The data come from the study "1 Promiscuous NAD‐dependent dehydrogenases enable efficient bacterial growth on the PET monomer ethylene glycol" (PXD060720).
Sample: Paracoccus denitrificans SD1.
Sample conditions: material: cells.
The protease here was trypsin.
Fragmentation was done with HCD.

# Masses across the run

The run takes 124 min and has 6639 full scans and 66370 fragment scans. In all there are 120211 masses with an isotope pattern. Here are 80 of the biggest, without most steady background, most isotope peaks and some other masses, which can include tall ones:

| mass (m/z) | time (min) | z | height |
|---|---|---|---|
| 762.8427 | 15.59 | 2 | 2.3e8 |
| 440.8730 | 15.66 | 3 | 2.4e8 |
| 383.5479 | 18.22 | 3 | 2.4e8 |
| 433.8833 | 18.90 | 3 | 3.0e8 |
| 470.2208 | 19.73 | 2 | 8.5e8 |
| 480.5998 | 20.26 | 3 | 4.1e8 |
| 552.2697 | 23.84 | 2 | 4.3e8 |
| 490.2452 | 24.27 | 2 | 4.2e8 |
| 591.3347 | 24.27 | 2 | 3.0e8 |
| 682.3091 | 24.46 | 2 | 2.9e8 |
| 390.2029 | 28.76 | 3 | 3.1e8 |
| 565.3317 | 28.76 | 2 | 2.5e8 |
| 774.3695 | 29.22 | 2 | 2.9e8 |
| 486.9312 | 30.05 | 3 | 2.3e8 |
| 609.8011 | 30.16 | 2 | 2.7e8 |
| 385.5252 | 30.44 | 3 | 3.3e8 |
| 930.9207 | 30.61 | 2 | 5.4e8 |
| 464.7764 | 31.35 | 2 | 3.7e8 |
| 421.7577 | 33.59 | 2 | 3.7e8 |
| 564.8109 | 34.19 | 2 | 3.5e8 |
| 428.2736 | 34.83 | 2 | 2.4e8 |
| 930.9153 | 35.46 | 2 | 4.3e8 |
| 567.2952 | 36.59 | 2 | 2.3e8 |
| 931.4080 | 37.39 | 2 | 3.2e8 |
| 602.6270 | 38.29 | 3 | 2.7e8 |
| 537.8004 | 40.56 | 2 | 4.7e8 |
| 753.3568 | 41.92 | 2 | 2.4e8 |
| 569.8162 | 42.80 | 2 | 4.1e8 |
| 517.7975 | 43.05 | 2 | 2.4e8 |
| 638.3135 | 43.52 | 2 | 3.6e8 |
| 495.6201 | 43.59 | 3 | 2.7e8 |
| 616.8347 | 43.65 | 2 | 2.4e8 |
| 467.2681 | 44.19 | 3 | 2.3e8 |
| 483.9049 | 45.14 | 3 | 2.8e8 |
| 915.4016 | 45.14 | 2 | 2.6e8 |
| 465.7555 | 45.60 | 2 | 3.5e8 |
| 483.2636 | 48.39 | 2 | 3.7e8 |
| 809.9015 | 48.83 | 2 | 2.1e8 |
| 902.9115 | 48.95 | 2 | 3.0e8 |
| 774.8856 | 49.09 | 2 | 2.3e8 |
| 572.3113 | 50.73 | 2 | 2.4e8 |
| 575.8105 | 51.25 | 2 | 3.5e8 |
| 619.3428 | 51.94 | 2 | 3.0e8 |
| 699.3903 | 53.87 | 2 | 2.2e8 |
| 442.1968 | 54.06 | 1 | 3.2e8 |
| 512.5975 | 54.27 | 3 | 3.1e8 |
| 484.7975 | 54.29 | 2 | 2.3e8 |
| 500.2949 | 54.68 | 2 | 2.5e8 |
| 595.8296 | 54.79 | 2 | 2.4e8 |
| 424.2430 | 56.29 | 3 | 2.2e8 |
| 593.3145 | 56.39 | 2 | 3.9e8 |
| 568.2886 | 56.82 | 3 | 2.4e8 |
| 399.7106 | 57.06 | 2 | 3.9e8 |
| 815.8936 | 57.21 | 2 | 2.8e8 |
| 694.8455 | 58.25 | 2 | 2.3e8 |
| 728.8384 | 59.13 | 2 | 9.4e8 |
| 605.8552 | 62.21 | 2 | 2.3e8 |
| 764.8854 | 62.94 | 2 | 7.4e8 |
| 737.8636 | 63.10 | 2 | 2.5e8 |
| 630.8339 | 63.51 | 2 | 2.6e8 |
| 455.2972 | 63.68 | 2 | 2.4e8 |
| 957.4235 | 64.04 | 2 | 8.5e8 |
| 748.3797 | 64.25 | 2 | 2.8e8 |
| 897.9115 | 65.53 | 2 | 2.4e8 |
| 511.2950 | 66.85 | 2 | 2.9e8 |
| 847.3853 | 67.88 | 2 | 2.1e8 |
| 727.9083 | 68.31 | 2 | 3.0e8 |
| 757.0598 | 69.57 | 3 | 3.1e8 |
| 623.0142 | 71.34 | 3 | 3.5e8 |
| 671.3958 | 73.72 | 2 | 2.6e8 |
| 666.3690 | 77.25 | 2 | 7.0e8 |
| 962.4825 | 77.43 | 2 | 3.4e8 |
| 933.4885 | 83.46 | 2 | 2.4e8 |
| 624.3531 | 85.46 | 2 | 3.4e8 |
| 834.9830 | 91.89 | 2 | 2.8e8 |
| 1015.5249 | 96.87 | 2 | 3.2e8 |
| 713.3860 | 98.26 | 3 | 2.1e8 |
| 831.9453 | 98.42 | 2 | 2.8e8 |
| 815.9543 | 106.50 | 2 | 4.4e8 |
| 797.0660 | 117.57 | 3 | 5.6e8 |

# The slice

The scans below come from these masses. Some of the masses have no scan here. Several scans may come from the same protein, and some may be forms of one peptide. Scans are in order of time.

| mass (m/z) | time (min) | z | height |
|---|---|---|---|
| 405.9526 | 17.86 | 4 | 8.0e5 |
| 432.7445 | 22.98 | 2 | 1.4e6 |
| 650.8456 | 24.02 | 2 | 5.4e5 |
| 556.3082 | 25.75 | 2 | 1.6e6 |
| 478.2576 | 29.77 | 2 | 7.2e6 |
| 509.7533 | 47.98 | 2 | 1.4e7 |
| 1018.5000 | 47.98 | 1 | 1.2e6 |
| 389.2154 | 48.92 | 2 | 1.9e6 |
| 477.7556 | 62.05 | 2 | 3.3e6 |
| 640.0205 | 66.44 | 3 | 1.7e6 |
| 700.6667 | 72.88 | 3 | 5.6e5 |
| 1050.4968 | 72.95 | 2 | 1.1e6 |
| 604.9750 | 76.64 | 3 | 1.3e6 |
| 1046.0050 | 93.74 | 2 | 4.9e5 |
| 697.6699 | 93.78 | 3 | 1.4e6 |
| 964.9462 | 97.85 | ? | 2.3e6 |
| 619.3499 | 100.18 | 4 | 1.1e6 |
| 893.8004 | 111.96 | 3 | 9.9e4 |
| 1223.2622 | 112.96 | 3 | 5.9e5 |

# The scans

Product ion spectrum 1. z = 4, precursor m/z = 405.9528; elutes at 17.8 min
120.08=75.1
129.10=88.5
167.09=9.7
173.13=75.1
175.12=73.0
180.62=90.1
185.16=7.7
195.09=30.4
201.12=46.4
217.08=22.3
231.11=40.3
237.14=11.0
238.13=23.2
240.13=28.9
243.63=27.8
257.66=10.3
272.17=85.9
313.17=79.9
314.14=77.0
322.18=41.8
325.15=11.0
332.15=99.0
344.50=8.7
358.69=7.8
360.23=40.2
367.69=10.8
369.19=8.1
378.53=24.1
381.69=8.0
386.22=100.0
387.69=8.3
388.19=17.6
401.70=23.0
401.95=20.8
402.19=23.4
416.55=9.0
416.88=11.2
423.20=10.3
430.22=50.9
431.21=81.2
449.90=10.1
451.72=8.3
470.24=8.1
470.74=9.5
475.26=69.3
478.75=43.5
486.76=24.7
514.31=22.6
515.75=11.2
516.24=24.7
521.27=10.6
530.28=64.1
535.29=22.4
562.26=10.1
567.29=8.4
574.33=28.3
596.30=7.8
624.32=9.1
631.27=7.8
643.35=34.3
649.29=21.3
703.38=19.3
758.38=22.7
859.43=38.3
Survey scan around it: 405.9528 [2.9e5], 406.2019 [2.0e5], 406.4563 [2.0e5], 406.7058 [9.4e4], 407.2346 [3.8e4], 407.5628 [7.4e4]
Marked peaks: 175.12 [y1 +R], 272.17 [y2 +P], 386.22 [y3 +N], 514.31 [y4 +K], 257.66 [y4^2], 643.35 [y5 +E], 322.18 [y5^2], 758.38 [y6 +D], 859.43 [y7 +T], 430.22 [y7^2], 486.76 [y8^2 +L], 530.28 [y9^2 +S], 195.09 [b2 +GH], 332.15 [b3 +H], 431.21 [b4 +V], 562.26 [b5 +M], 649.29 [b6 +S], 325.15 [b6^2], 381.69 [b7^2 +L], 369.19 [y3-NH3], 313.17 [y5-H2O^2], 521.27 [y9-H2O^2], 314.14 [b3-H2O], 631.27 [b6-H2O], 423.20 [b8-H2O^2], 167.09 [a2], 401.70 [prec-NH3^4], 173.13 [internal SL-CO], 201.12 [internal SL], 217.08 [internal TD], 237.14 [internal HV]
Proposed peptide: GHHVMSLTDEKNPR
Estimated probability: 0.99
Protein: Glycosyl transferase, group 1 (Pden_1803, A1B306)

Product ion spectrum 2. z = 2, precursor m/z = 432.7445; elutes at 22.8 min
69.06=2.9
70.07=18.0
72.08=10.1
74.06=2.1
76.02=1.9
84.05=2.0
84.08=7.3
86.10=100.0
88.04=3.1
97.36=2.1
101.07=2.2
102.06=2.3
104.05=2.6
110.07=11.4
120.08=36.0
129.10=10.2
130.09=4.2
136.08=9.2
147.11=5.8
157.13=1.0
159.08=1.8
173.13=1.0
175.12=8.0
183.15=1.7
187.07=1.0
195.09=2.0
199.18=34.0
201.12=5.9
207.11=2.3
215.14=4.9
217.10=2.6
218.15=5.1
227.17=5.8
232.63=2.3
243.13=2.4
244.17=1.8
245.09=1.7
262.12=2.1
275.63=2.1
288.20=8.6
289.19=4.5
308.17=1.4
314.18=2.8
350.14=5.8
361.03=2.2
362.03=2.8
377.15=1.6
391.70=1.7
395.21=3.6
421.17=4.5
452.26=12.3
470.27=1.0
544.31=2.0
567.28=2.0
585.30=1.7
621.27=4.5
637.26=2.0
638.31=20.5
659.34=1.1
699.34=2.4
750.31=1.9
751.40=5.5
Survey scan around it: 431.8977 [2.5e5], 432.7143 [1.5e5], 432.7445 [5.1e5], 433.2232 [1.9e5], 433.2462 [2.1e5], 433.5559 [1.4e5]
Marked peaks: 147.11 [y1 +K], 218.15 [y2 +A], 289.19 [y3 +A], 452.26 [y4 +Y], 567.28 [y5 +D], 638.31 [y6 +A], 751.40 [y7 +I], 227.17 [b2 +II], 129.10 [y1-H2O], 130.09 [y1-NH3], 201.12 [y2-NH3], 275.63 [y5-NH3^2], 199.18 [a2], 159.08 [internal AD-CO], 187.07 [internal AD], 350.14 [internal ADY], 421.17 [internal ADYA], 84.08 [immonium K-NH3], 86.10 [immonium L/I], 88.04 [immonium D], 136.08 [immonium Y]
Proposed peptide: IIADYAAK
Estimated probability: 0.99
Protein: Methylenetetrahydromethanopterin reductase (Pden_1120, A1B134)

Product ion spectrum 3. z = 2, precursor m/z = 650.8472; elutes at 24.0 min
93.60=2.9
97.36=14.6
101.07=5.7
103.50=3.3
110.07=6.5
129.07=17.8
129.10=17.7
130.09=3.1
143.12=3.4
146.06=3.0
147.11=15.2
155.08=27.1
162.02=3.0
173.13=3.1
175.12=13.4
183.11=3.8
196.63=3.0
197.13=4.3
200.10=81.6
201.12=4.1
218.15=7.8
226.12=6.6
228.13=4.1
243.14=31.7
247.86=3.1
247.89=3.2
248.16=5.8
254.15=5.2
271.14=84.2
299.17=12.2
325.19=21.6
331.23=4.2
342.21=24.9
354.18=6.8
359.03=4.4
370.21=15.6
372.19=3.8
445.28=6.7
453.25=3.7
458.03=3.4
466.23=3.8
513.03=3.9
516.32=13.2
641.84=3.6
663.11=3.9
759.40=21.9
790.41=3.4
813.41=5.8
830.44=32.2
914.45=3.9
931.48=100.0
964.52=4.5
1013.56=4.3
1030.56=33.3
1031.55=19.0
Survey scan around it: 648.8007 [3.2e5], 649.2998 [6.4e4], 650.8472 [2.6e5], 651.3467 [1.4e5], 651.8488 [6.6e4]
Marked peaks: 147.11 [y1 +K], 218.15 [y2 +A], 331.23 [y3 +L], 445.28 [y4 +N], 516.32 [y5 +A], 759.40 [y7 +NE], 830.44 [y8 +A], 931.48 [y9 +T], 1030.56 [y10 +V], 129.07 [b2 +AG], 200.10 [b3 +A], 271.14 [b4 +A], 370.21 [b5 +V], 129.10 [y1-H2O], 130.09 [y1-NH3], 201.12 [y2-NH3], 813.41 [y8-NH3], 453.25 [b6-H2O], 101.07 [a2], 243.14 [a4], 342.21 [a5], 641.84 [prec-H2O^2], 228.13 [internal NL], 299.17 [internal ANL]
Proposed peptide: AGAAVTANEANLAK
Estimated probability: 0.99
Protein: Efflux transporter, RND family, MFP subunit (Pden_3301, A1B785)

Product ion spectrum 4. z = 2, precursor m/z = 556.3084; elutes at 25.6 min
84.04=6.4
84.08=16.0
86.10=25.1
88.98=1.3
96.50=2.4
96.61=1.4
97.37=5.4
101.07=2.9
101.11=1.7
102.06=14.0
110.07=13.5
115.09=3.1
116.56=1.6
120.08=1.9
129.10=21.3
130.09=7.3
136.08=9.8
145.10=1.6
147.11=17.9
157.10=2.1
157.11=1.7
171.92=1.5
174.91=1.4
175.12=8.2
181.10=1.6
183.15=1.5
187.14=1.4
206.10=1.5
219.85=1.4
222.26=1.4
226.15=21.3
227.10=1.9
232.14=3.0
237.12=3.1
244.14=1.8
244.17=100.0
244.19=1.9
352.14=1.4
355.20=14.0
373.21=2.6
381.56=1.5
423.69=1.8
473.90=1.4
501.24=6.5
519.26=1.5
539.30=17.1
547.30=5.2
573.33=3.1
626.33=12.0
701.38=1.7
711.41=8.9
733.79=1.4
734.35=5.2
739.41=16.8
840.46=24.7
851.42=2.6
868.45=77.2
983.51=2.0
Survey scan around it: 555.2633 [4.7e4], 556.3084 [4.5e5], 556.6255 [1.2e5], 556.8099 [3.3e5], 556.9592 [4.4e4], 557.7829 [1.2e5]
Marked peaks: 147.11 [y1 +K], 244.17 [y2 +P], 373.21 [y3 +E], 573.33 [y5 +SI], 539.30 [b5], 626.33 [b6 +S], 739.41 [b7 +I], 868.45 [b8 +E], 129.10 [y1-H2O], 130.09 [y1-NH3], 226.15 [y2-H2O], 355.20 [y3-H2O], 711.41 [a7], 840.46 [a8], 547.30 [prec-H2O^2], 227.10 [internal EP], 84.04 [immonium E-H2O], 84.08 [immonium K-NH3], 86.10 [immonium L/I], 101.11 [immonium K], 102.06 [immonium E]
Proposed peptide: RLGPDSIEPK
Estimated probability: 0.99
Protein: Energy-dependent translational throttle protein EttA (ettA, A1B3K6)

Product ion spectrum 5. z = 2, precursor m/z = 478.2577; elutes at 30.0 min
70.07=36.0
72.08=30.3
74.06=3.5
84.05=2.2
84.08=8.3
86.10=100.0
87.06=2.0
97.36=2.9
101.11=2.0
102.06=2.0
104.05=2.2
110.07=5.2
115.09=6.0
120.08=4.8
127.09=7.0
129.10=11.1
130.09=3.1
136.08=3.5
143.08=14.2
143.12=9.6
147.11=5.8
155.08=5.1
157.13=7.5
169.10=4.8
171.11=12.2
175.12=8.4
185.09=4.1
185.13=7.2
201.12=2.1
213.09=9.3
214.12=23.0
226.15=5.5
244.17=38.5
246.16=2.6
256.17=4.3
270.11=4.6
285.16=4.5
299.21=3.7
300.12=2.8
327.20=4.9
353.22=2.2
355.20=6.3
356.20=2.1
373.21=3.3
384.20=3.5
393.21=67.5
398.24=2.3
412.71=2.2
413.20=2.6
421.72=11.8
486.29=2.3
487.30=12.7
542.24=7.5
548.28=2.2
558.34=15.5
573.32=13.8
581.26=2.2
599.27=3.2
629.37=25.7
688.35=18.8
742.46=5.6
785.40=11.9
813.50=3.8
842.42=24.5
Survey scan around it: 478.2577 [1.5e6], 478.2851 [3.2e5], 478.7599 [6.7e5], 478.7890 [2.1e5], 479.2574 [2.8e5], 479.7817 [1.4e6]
Against scan 4, this peptide measures about 156.10 Da lighter. Shared peaks include scan 4's y1, y2, y3 and y5.
Marked peaks: 147.11 [y1 +K], 244.17 [y2 +P], 373.21 [y3 +E], 486.29 [y4 +I], 573.32 [y5 +S], 688.35 [y6 +D], 785.40 [y7 +P], 393.21 [y7^2], 842.42 [y8 +G], 421.72 [y8^2], 171.11 [b2 +LG], 129.10 [y1-H2O], 130.09 [y1-NH3], 226.15 [y2-H2O], 355.20 [y3-H2O], 384.20 [y7-H2O^2], 412.71 [y8-H2O^2], 413.20 [y8-NH3^2], 143.12 [a2], 127.09 [internal GP-CO], 155.08 [internal GP], 185.09 [internal PD-CO], 201.12 [internal SI], 213.09 [internal PD], 270.11 [internal GPD], 300.12 [internal PDS], 542.24 [internal PDSIE], 70.07 [immonium P], 84.05 [immonium E-H2O], 84.08 [immonium K-NH3], 86.10 [immonium L/I], 101.11 [immonium K], 102.06 [immonium E]
Proposed peptide: LGPDSIEPK
Estimated probability: 0.99
Protein: Energy-dependent translational throttle protein EttA (ettA, A1B3K6)

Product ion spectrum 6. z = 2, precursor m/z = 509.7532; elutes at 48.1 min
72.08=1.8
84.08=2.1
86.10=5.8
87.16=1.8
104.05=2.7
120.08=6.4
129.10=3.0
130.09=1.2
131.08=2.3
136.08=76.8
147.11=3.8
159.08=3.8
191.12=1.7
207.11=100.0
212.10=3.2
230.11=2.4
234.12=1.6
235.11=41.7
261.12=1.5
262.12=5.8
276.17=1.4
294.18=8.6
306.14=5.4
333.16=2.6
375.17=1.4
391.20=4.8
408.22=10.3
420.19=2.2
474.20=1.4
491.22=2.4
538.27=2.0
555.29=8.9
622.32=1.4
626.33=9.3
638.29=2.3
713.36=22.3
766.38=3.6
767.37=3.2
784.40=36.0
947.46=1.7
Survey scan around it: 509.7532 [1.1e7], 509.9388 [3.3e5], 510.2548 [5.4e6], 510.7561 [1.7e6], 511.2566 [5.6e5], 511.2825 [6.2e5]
Marked peaks: 147.11 [y1 +K], 294.18 [y2 +F], 408.22 [y3 +N], 555.29 [y4 +F], 626.33 [y5 +A], 713.36 [y6 +S], 784.40 [y7 +A], 947.46 [y8 +Y], 235.11 [b2 +AY], 306.14 [b3 +A], 129.10 [y1-H2O], 130.09 [y1-NH3], 276.17 [y2-H2O], 391.20 [y3-NH3], 538.27 [y4-NH3], 766.38 [y7-H2O], 767.37 [y7-NH3], 375.17 [b4-H2O], 207.11 [a2], 131.08 [internal AS-CO], 159.08 [internal AS], 212.10 [internal ASA-H2O], 230.11 [internal ASA], 234.12 [internal FN-CO], 262.12 [internal FN], 333.16 [internal AFN], 420.19 [internal SAFN], 84.08 [immonium K-NH3], 120.08 [immonium F], 136.08 [immonium Y]
Proposed peptide: AYASAFNFK
Estimated probability: 0.99
Protein: Energy-dependent translational throttle protein EttA (ettA, A1B3K6)

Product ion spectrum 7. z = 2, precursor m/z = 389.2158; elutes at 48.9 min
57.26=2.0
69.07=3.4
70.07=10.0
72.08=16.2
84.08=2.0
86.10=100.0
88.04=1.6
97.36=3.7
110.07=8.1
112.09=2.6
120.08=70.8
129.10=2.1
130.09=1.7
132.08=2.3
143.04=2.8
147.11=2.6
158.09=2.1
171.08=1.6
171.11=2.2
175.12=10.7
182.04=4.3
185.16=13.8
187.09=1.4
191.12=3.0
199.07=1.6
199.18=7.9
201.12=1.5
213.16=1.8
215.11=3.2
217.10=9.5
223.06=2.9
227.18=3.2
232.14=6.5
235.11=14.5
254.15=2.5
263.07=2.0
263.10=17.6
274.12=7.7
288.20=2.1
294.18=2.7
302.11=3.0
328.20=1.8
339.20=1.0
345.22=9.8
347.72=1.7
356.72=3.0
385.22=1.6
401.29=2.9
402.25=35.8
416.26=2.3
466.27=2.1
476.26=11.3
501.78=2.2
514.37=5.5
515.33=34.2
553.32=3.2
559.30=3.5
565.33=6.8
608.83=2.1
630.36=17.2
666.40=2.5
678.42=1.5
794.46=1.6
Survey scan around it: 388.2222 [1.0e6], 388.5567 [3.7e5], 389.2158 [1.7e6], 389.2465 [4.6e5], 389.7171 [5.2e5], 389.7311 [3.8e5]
Marked peaks: 175.12 [y1 +R], 232.14 [y2 +G], 345.22 [y3 +L], 402.25 [y4 +G], 515.33 [y5 +I], 630.36 [y6 +D], 263.10 [b2 +FD], 158.09 [y1-NH3], 215.11 [y2-NH3], 328.20 [y3-NH3], 385.22 [y4-NH3], 235.11 [a2], 171.11 [internal IG], 86.10 [immonium L/I], 88.04 [immonium D], 112.09 [immonium R-NH3], 120.08 [immonium F]
Proposed peptide: FDIGLGR
Estimated probability: 0.99
Protein: Methylenetetrahydromethanopterin reductase (Pden_1120, A1B134)
Probable second peptide in the scan: IIIVDAHQIHAGIR, 4+, precursor 389.73. Ions: 227.18 [b2], 288.20 [y2], 416.26 [y4], 553.32 [y5], 666.40 [y6], 794.46 [y7]

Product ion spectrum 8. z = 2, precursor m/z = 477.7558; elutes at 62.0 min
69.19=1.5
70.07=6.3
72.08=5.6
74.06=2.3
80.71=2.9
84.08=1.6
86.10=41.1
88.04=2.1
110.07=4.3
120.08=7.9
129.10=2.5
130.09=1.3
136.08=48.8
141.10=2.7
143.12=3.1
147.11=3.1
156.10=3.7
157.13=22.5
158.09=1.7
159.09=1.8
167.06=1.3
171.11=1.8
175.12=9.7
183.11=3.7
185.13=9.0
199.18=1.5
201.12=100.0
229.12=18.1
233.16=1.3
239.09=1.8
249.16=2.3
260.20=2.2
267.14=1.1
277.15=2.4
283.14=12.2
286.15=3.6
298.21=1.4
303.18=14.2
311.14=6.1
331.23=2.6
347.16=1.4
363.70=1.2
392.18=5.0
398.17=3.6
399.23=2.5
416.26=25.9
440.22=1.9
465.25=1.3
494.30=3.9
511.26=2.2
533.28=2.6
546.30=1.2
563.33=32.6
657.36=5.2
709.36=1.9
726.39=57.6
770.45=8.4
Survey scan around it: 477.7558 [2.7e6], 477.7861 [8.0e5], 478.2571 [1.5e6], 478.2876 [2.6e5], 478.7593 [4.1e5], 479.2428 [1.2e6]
Marked peaks: none made
Proposed peptide: not identified

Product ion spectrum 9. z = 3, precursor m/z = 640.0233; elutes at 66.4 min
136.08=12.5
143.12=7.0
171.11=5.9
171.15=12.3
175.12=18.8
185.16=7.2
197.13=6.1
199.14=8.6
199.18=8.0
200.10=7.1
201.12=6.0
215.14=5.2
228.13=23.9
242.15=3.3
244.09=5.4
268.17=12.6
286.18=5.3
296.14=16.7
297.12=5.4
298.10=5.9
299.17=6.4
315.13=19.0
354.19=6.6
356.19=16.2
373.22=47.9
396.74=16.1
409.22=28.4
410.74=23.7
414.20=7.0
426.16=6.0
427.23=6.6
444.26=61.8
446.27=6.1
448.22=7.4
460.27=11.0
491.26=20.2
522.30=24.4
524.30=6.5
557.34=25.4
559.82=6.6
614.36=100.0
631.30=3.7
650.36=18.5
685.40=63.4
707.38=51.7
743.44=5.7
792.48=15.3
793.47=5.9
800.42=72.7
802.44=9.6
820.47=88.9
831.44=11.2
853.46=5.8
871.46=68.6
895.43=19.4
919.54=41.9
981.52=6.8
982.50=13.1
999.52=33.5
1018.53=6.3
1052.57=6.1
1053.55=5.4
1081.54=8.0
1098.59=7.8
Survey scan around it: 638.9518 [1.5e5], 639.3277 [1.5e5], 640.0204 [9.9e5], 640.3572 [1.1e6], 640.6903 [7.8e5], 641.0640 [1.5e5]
Marked peaks: 175.12 [y1 +R], 373.22 [y3 +PT], 444.26 [y4 +A], 557.34 [y5 +L], 614.36 [y6 +G], 685.40 [y7 +A], 800.42 [y8 +D], 871.46 [y9 +A], 999.52 [y10 +Q], 1098.59 [y11 +V], 296.14 [b3 +SAH], 409.22 [b4 +L], 522.30 [b5 +I], 650.36 [b6 +Q], 707.38 [b7 +G], 354.19 [b7^2], 820.47 [b8 +L], 410.74 [b8^2], 919.54 [b9 +V], 460.27 [b9^2], 524.30 [b10^2 +Q], 559.82 [b11^2 +A], 356.19 [y3-NH3], 427.23 [y4-NH3], 299.17 [y6-NH3^2], 853.46 [y9-H2O], 981.52 [y10-H2O], 982.50 [y10-NH3], 491.26 [y10-H2O^2], 143.12 [internal GL-CO], 171.11 [internal GL], 200.10 [internal QA], 228.13 [internal VQ], 242.15 [internal IQ], 244.09 [internal DAG], 315.13 [internal QAD], 414.20 [internal VQAD]
Proposed peptide: SAHLIQGLVQADAGLAPTR
Estimated probability: 0.99
Protein: Glycosyl transferase, group 1 (Pden_1803, A1B306)

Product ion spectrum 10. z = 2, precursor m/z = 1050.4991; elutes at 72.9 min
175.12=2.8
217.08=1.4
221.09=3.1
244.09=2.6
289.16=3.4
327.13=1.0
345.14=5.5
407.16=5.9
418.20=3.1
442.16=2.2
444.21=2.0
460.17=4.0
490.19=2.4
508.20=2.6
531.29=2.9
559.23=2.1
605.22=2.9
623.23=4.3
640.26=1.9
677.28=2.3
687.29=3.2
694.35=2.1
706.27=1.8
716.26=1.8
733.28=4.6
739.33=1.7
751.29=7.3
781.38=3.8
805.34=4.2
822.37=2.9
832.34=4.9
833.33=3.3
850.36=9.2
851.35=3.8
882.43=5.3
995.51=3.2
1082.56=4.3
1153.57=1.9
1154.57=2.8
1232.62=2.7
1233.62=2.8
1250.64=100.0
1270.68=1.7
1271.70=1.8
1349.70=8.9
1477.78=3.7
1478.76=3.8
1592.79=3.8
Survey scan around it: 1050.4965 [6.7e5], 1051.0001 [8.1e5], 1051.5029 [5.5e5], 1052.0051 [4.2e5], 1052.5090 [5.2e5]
Marked peaks: 175.12 [y1 +R], 289.16 [y2 +N], 418.20 [y3 +E], 531.29 [y4 +I], 694.35 [y5 +Y], 781.38 [y6 +S], 882.43 [y7 +T], 995.51 [y8 +L], 1082.56 [y9 +S], 1153.57 [y10 +A], 1250.64 [y11 +P], 1349.70 [y12 +V], 1477.78 [y13 +Q], 1592.79 [y14 +D], 221.09 [b2 +YG], 407.16 [b4 +AD], 508.20 [b5 +T], 623.23 [b6 +D], 751.29 [b7 +Q], 850.36 [b8 +V], 1232.62 [y11-H2O], 1233.62 [y11-NH3], 490.19 [b5-H2O], 605.22 [b6-H2O], 733.28 [b7-H2O], 832.34 [b8-H2O], 833.33 [b8-NH3], 822.37 [a8], 217.08 [internal DT], 244.09 [internal DQ], 327.13 [internal TDQ-H2O], 345.14 [internal TDQ], 444.21 [internal TDQV], 460.17 [internal DTDQ]
Proposed peptide: YGADTDQVPASLTSYIENR
Estimated probability: 0.99
Protein: Methylenetetrahydromethanopterin reductase (Pden_1120, A1B134)

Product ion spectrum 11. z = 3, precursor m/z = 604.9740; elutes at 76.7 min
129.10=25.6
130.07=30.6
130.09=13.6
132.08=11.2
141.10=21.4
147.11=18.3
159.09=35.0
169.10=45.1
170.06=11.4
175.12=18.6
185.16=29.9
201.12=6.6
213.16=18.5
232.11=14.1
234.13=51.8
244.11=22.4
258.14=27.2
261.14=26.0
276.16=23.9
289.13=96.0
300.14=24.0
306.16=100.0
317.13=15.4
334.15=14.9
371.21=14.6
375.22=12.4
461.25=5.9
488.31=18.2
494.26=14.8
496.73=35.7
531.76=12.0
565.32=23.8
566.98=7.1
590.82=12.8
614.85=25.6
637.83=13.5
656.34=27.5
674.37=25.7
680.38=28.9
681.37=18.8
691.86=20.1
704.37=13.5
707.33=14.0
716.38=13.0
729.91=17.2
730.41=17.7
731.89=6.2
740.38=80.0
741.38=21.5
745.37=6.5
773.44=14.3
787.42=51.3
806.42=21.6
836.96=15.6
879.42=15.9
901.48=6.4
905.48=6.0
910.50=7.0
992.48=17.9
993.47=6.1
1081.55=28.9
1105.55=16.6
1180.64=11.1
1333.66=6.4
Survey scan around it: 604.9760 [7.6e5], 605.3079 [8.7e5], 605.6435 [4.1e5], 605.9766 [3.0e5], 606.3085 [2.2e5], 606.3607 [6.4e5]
Marked peaks: 147.11 [y1 +K], 276.16 [y2 +E], 375.22 [y3 +V], 488.31 [y4 +I], 674.37 [y6 +AD], 773.44 [y7 +V], 910.50 [y8 +H], 1081.55 [y10 +GN], 1180.64 [y11 +V], 590.82 [y11^2], 656.34 [y12^2 +M], 691.86 [y13^2 +A], 740.38 [y14^2 +P], 334.15 [b2 +WF], 129.10 [y1-H2O], 130.09 [y1-NH3], 258.14 [y2-H2O], 306.16 [a2], 300.14 [internal PAM], 159.09 [immonium W]
Proposed peptide: WFPAMVGNHVADIVEK
Estimated probability: 0.99
Protein: Methylenetetrahydromethanopterin reductase (Pden_1120, A1B134)

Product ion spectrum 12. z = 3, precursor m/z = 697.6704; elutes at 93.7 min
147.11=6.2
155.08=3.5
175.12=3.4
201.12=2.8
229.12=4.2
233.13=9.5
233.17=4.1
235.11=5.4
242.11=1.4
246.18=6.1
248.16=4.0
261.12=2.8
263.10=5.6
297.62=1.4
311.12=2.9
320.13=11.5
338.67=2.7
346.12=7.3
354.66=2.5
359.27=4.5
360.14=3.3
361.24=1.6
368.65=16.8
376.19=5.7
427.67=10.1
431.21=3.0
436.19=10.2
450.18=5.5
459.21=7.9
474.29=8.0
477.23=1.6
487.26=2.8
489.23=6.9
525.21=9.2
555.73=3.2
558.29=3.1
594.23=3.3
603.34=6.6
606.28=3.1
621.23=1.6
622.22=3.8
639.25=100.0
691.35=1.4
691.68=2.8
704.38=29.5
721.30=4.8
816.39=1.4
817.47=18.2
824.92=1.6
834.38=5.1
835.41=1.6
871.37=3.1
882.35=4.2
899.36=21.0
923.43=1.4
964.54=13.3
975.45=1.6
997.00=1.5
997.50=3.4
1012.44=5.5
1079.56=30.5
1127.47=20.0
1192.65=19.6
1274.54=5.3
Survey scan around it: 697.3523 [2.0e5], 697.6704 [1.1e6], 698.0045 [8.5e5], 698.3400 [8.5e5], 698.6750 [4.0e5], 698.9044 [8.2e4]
Marked peaks: 147.11 [y1 +K], 246.18 [y2 +V], 359.27 [y3 +I], 474.29 [y4 +D], 603.34 [y5 +E], 704.38 [y6 +T], 817.47 [y7 +I], 964.54 [y8 +F], 1079.56 [y9 +D], 1192.65 [y10 +L], 525.21 [b5], 263.10 [b5^2], 639.25 [b6 +N], 320.13 [b6^2], 368.65 [b7^2 +P], 899.36 [b8 +Y], 450.18 [b8^2], 1012.44 [b9 +L], 1127.47 [b10 +D], 1274.54 [b11 +F], 621.23 [b6-H2O], 622.22 [b6-NH3], 311.12 [b6-H2O^2], 360.14 [b7-NH3^2], 882.35 [b8-NH3], 555.73 [b10-NH3^2], 871.37 [a8], 201.12 [internal LD-CO], 229.12 [internal LD], 233.13 [internal PY-CO], 261.12 [internal PY], 346.12 [internal TED], 376.19 [internal LDF], 459.21 [internal ITED], 477.23 [internal DFIT], 489.23 [internal PYLD]
Proposed peptide: HGQSDNPYLDFITEDIVK
Estimated probability: 0.99
Protein: Methylenetetrahydromethanopterin reductase (Pden_1120, A1B134)

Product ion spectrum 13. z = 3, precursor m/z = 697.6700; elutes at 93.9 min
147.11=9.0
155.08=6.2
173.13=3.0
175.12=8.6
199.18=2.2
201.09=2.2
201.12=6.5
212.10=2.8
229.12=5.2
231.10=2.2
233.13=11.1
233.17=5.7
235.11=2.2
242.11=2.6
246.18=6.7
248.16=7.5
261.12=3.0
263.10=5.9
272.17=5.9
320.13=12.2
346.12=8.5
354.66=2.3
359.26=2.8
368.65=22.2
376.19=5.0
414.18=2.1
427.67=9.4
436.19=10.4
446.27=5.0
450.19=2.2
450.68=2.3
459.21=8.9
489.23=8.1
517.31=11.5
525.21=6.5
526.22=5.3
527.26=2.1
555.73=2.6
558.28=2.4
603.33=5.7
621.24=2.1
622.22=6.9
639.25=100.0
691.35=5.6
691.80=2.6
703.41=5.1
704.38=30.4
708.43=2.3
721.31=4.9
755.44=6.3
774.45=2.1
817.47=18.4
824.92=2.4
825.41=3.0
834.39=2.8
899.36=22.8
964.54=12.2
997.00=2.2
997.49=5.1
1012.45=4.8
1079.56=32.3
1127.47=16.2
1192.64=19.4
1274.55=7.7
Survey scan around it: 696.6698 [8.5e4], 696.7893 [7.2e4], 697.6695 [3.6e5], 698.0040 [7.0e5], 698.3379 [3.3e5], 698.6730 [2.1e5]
Same precursor as scan 12 and at about the same time. The peaks in common include that scan's y2, y3, y5, y6, y7, y8, y9 and y10.
Marked peaks: 147.11 [y1 +K], 246.18 [y2 +V], 359.26 [y3 +I], 603.33 [y5 +ED], 704.38 [y6 +T], 817.47 [y7 +I], 964.54 [y8 +F], 1079.56 [y9 +D], 1192.64 [y10 +L], 525.21 [b5], 263.10 [b5^2], 639.25 [b6 +N], 320.13 [b6^2], 368.65 [b7^2 +P], 899.36 [b8 +Y], 450.19 [b8^2], 1012.45 [b9 +L], 1127.47 [b10 +D], 1274.55 [b11 +F], 621.24 [b6-H2O], 622.22 [b6-NH3], 555.73 [b10-NH3^2], 201.12 [internal LD-CO], 212.10 [internal NP], 229.12 [internal LD], 231.10 [internal TE], 233.13 [internal PY-CO], 261.12 [internal PY], 346.12 [internal TED], 376.19 [internal LDF], 459.21 [internal ITED], 489.23 [internal PYLD]
Proposed peptide: HGQSDNPYLDFITEDIVK
Estimated probability: 0.99
Protein: Methylenetetrahydromethanopterin reductase (Pden_1120, A1B134)

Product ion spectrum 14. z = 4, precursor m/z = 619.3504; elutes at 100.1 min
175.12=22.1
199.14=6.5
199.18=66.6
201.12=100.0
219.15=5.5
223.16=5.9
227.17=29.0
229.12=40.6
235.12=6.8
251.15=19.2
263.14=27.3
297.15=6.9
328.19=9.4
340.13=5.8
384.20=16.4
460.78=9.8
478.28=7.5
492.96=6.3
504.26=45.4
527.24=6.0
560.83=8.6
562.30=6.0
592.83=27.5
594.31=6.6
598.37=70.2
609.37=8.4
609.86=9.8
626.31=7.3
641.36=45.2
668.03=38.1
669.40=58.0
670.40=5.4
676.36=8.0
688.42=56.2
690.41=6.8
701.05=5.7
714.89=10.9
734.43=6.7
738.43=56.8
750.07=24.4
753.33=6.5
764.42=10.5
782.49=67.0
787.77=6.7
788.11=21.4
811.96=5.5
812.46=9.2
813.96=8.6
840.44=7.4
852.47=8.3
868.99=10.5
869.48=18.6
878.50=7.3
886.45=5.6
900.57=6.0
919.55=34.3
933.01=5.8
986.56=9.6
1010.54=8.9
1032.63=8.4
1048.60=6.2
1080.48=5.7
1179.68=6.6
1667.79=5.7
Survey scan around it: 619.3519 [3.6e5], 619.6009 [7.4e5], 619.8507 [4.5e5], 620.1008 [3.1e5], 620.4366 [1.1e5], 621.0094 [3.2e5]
Marked peaks: 175.12 [y1 +R], 598.37 [y6], 669.40 [y7 +A], 782.49 [y8 +L], 919.55 [y9 +H], 1032.63 [y10 +L], 811.96 [y15^2], 868.99 [y16^2 +N], 933.01 [y17^2 +Q], 668.03 [y18^3 +H], 701.05 [y19^3 +V], 750.07 [y20^3 +F], 787.77 [y21^3 +L], 227.17 [b2 +IL], 738.43 [b6], 852.47 [b7 +N], 199.18 [a2], 223.16 [internal LH-CO], 251.15 [internal LH], 297.15 [internal PAQ], 384.20 [internal FVH], 527.24 [internal HQNF], 812.46 [y15^2 iso1], 869.48 [y16^2 iso1]
Proposed peptide: ILFVHQNFPAQFLHLAPALAAR
Estimated probability: 0.99
Protein: Glycosyl transferase, group 1 (Pden_1803, A1B306)

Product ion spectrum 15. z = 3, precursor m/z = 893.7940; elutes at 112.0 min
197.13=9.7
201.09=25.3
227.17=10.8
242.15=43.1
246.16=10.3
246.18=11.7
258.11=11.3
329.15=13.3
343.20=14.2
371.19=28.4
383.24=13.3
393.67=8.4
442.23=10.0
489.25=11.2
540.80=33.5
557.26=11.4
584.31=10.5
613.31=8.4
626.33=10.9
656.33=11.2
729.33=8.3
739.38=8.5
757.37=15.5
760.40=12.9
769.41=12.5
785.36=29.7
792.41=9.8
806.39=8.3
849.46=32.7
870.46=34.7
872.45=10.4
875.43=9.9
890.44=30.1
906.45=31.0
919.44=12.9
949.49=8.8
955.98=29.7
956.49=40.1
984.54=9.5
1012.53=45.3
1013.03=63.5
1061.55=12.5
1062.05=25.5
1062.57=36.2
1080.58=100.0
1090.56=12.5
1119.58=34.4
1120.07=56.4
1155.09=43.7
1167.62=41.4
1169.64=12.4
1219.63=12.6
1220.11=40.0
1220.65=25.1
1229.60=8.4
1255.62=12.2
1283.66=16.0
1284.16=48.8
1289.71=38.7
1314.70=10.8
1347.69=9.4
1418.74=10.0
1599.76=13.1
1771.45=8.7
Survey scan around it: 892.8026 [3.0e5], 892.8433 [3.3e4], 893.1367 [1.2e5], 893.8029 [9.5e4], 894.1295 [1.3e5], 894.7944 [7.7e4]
Marked peaks: none made
Proposed peptide: no peptide assigned

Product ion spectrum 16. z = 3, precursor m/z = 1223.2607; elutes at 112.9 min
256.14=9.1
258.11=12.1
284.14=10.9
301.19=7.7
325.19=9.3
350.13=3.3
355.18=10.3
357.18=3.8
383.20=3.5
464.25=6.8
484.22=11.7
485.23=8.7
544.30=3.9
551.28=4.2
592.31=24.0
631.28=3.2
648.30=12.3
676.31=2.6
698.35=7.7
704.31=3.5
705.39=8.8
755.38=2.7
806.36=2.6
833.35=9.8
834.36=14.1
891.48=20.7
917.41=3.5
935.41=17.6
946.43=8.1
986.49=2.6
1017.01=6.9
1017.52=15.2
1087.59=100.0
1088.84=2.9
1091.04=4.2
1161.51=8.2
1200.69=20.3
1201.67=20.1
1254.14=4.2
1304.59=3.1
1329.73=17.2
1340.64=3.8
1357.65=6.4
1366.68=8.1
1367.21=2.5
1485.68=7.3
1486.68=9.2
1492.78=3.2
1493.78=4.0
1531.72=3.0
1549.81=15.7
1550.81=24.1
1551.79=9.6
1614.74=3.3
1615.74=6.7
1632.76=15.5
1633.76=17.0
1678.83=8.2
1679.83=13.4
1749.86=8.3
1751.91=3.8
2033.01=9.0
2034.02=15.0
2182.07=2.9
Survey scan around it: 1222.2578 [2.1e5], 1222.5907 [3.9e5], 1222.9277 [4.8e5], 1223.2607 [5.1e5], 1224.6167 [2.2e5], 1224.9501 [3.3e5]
Marked peaks: 301.19 [y3 +GPK], 464.25 [y4 +Y], 592.31 [y6 +GA], 705.39 [y7 +I], 891.48 [y8 +W], 1087.59 [y10 +PV], 544.30 [y10^2], 1200.69 [y11 +L], 1329.73 [y12 +E], 1492.78 [y13 +Y], 1549.81 [y14 +G], 1678.83 [y15 +E], 1749.86 [y16 +A], 2033.01 [y18 +PW], 1017.01 [y18^2], 258.11 [b3 +GEA], 357.18 [b4 +V], 485.23 [b5 +Q], 648.30 [b6 +Y], 834.36 [b8 +GE], 935.41 [b9 +T], 1161.51 [b11 +PE], 1485.68 [b14 +PVQ], 1632.76 [b15 +F], 631.28 [b6-NH3], 917.41 [b9-H2O], 1614.74 [b15-H2O], 1615.74 [b15-NH3], 256.14 [internal PW-CO], 284.14 [internal PW], 325.19 [internal PVQ], 350.13 [internal YGE], 355.18 [internal PWA], 484.22 [internal PWAE], 551.28 [internal PEPVQ], 698.35 [internal PEPVQF], 704.31 [internal PWAEGY], 755.38 [internal PVQFPW], 1486.68 [b14 iso1], 1493.78 [y13 iso1], 1550.81 [y14 iso1], 1633.76 [b15 iso1], 1679.83 [y15 iso1], 2034.02 [y18 iso1]
Proposed peptide: GEAVQYGETPEPVQFPWAEGYELPVWIGAYGPK selected as M+3
Estimated probability: 0.99
Protein: Methylenetetrahydromethanopterin reductase (Pden_1120, A1B134)

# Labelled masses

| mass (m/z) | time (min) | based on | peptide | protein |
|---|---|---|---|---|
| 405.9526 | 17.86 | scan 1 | GHHVMSLTDEKNPR | Glycosyl transferase, group 1 (A1B306) |
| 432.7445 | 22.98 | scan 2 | IIADYAAK | Methylenetetrahydromethanopterin reductase (A1B134) |
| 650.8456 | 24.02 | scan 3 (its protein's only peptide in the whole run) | AGAAVTANEANLAK | Efflux transporter, RND family, MFP subunit (A1B785) (rests on one peptide) |
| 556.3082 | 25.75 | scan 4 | RLGPDSIEPK | ettA |
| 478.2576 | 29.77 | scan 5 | LGPDSIEPK | ettA |
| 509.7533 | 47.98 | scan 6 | AYASAFNFK | ettA |
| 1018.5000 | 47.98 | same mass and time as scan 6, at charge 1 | AYASAFNFK | ettA |
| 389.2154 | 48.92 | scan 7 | FDIGLGR | Methylenetetrahydromethanopterin reductase (A1B134) |
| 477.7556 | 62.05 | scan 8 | unknown | - |
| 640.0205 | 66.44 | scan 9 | SAHLIQGLVQADAGLAPTR | Glycosyl transferase, group 1 (A1B306) |
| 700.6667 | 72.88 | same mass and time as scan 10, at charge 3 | YGADTDQVPASLTSYIENR | Methylenetetrahydromethanopterin reductase (A1B134) |
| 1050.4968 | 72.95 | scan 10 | YGADTDQVPASLTSYIENR | Methylenetetrahydromethanopterin reductase (A1B134) |
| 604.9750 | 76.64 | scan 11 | WFPAMVGNHVADIVEK | Methylenetetrahydromethanopterin reductase (A1B134) |
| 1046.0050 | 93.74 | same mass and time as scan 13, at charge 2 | HGQSDNPYLDFITEDIVK | Methylenetetrahydromethanopterin reductase (A1B134) |
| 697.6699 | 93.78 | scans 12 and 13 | HGQSDNPYLDFITEDIVK | Methylenetetrahydromethanopterin reductase (A1B134) |
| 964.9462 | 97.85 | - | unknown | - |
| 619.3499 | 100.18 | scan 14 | ILFVHQNFPAQFLHLAPALAAR | Glycosyl transferase, group 1 (A1B306) |
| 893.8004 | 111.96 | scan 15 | unknown | - |
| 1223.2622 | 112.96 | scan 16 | GEAVQYGETPEPVQFPWAEGYELPVWIGAYGPK selected as M+3 | Methylenetetrahydromethanopterin reductase (A1B134) |

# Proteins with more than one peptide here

- Scans 1, 9 and 14: 3 peptides of Glycosyl transferase, group 1 (Pden_1803, A1B306). These scans cover residues 3-38 and 148-166 of its 405 residues.
- Scans 2, 7, 10, 11, 12, 13 and 16: 6 peptides of Methylenetetrahydromethanopterin reductase (Pden_1120, A1B134). These scans cover residues 89-95, 126-158, 223-257, 265-282 and 320-327 of its 333 residues.
- Scans 4, 5 and 6: 3 peptides of Energy-dependent translational throttle protein EttA (ettA, A1B3K6). These scans cover residues 422-430 and 533-542 of its 551 residues.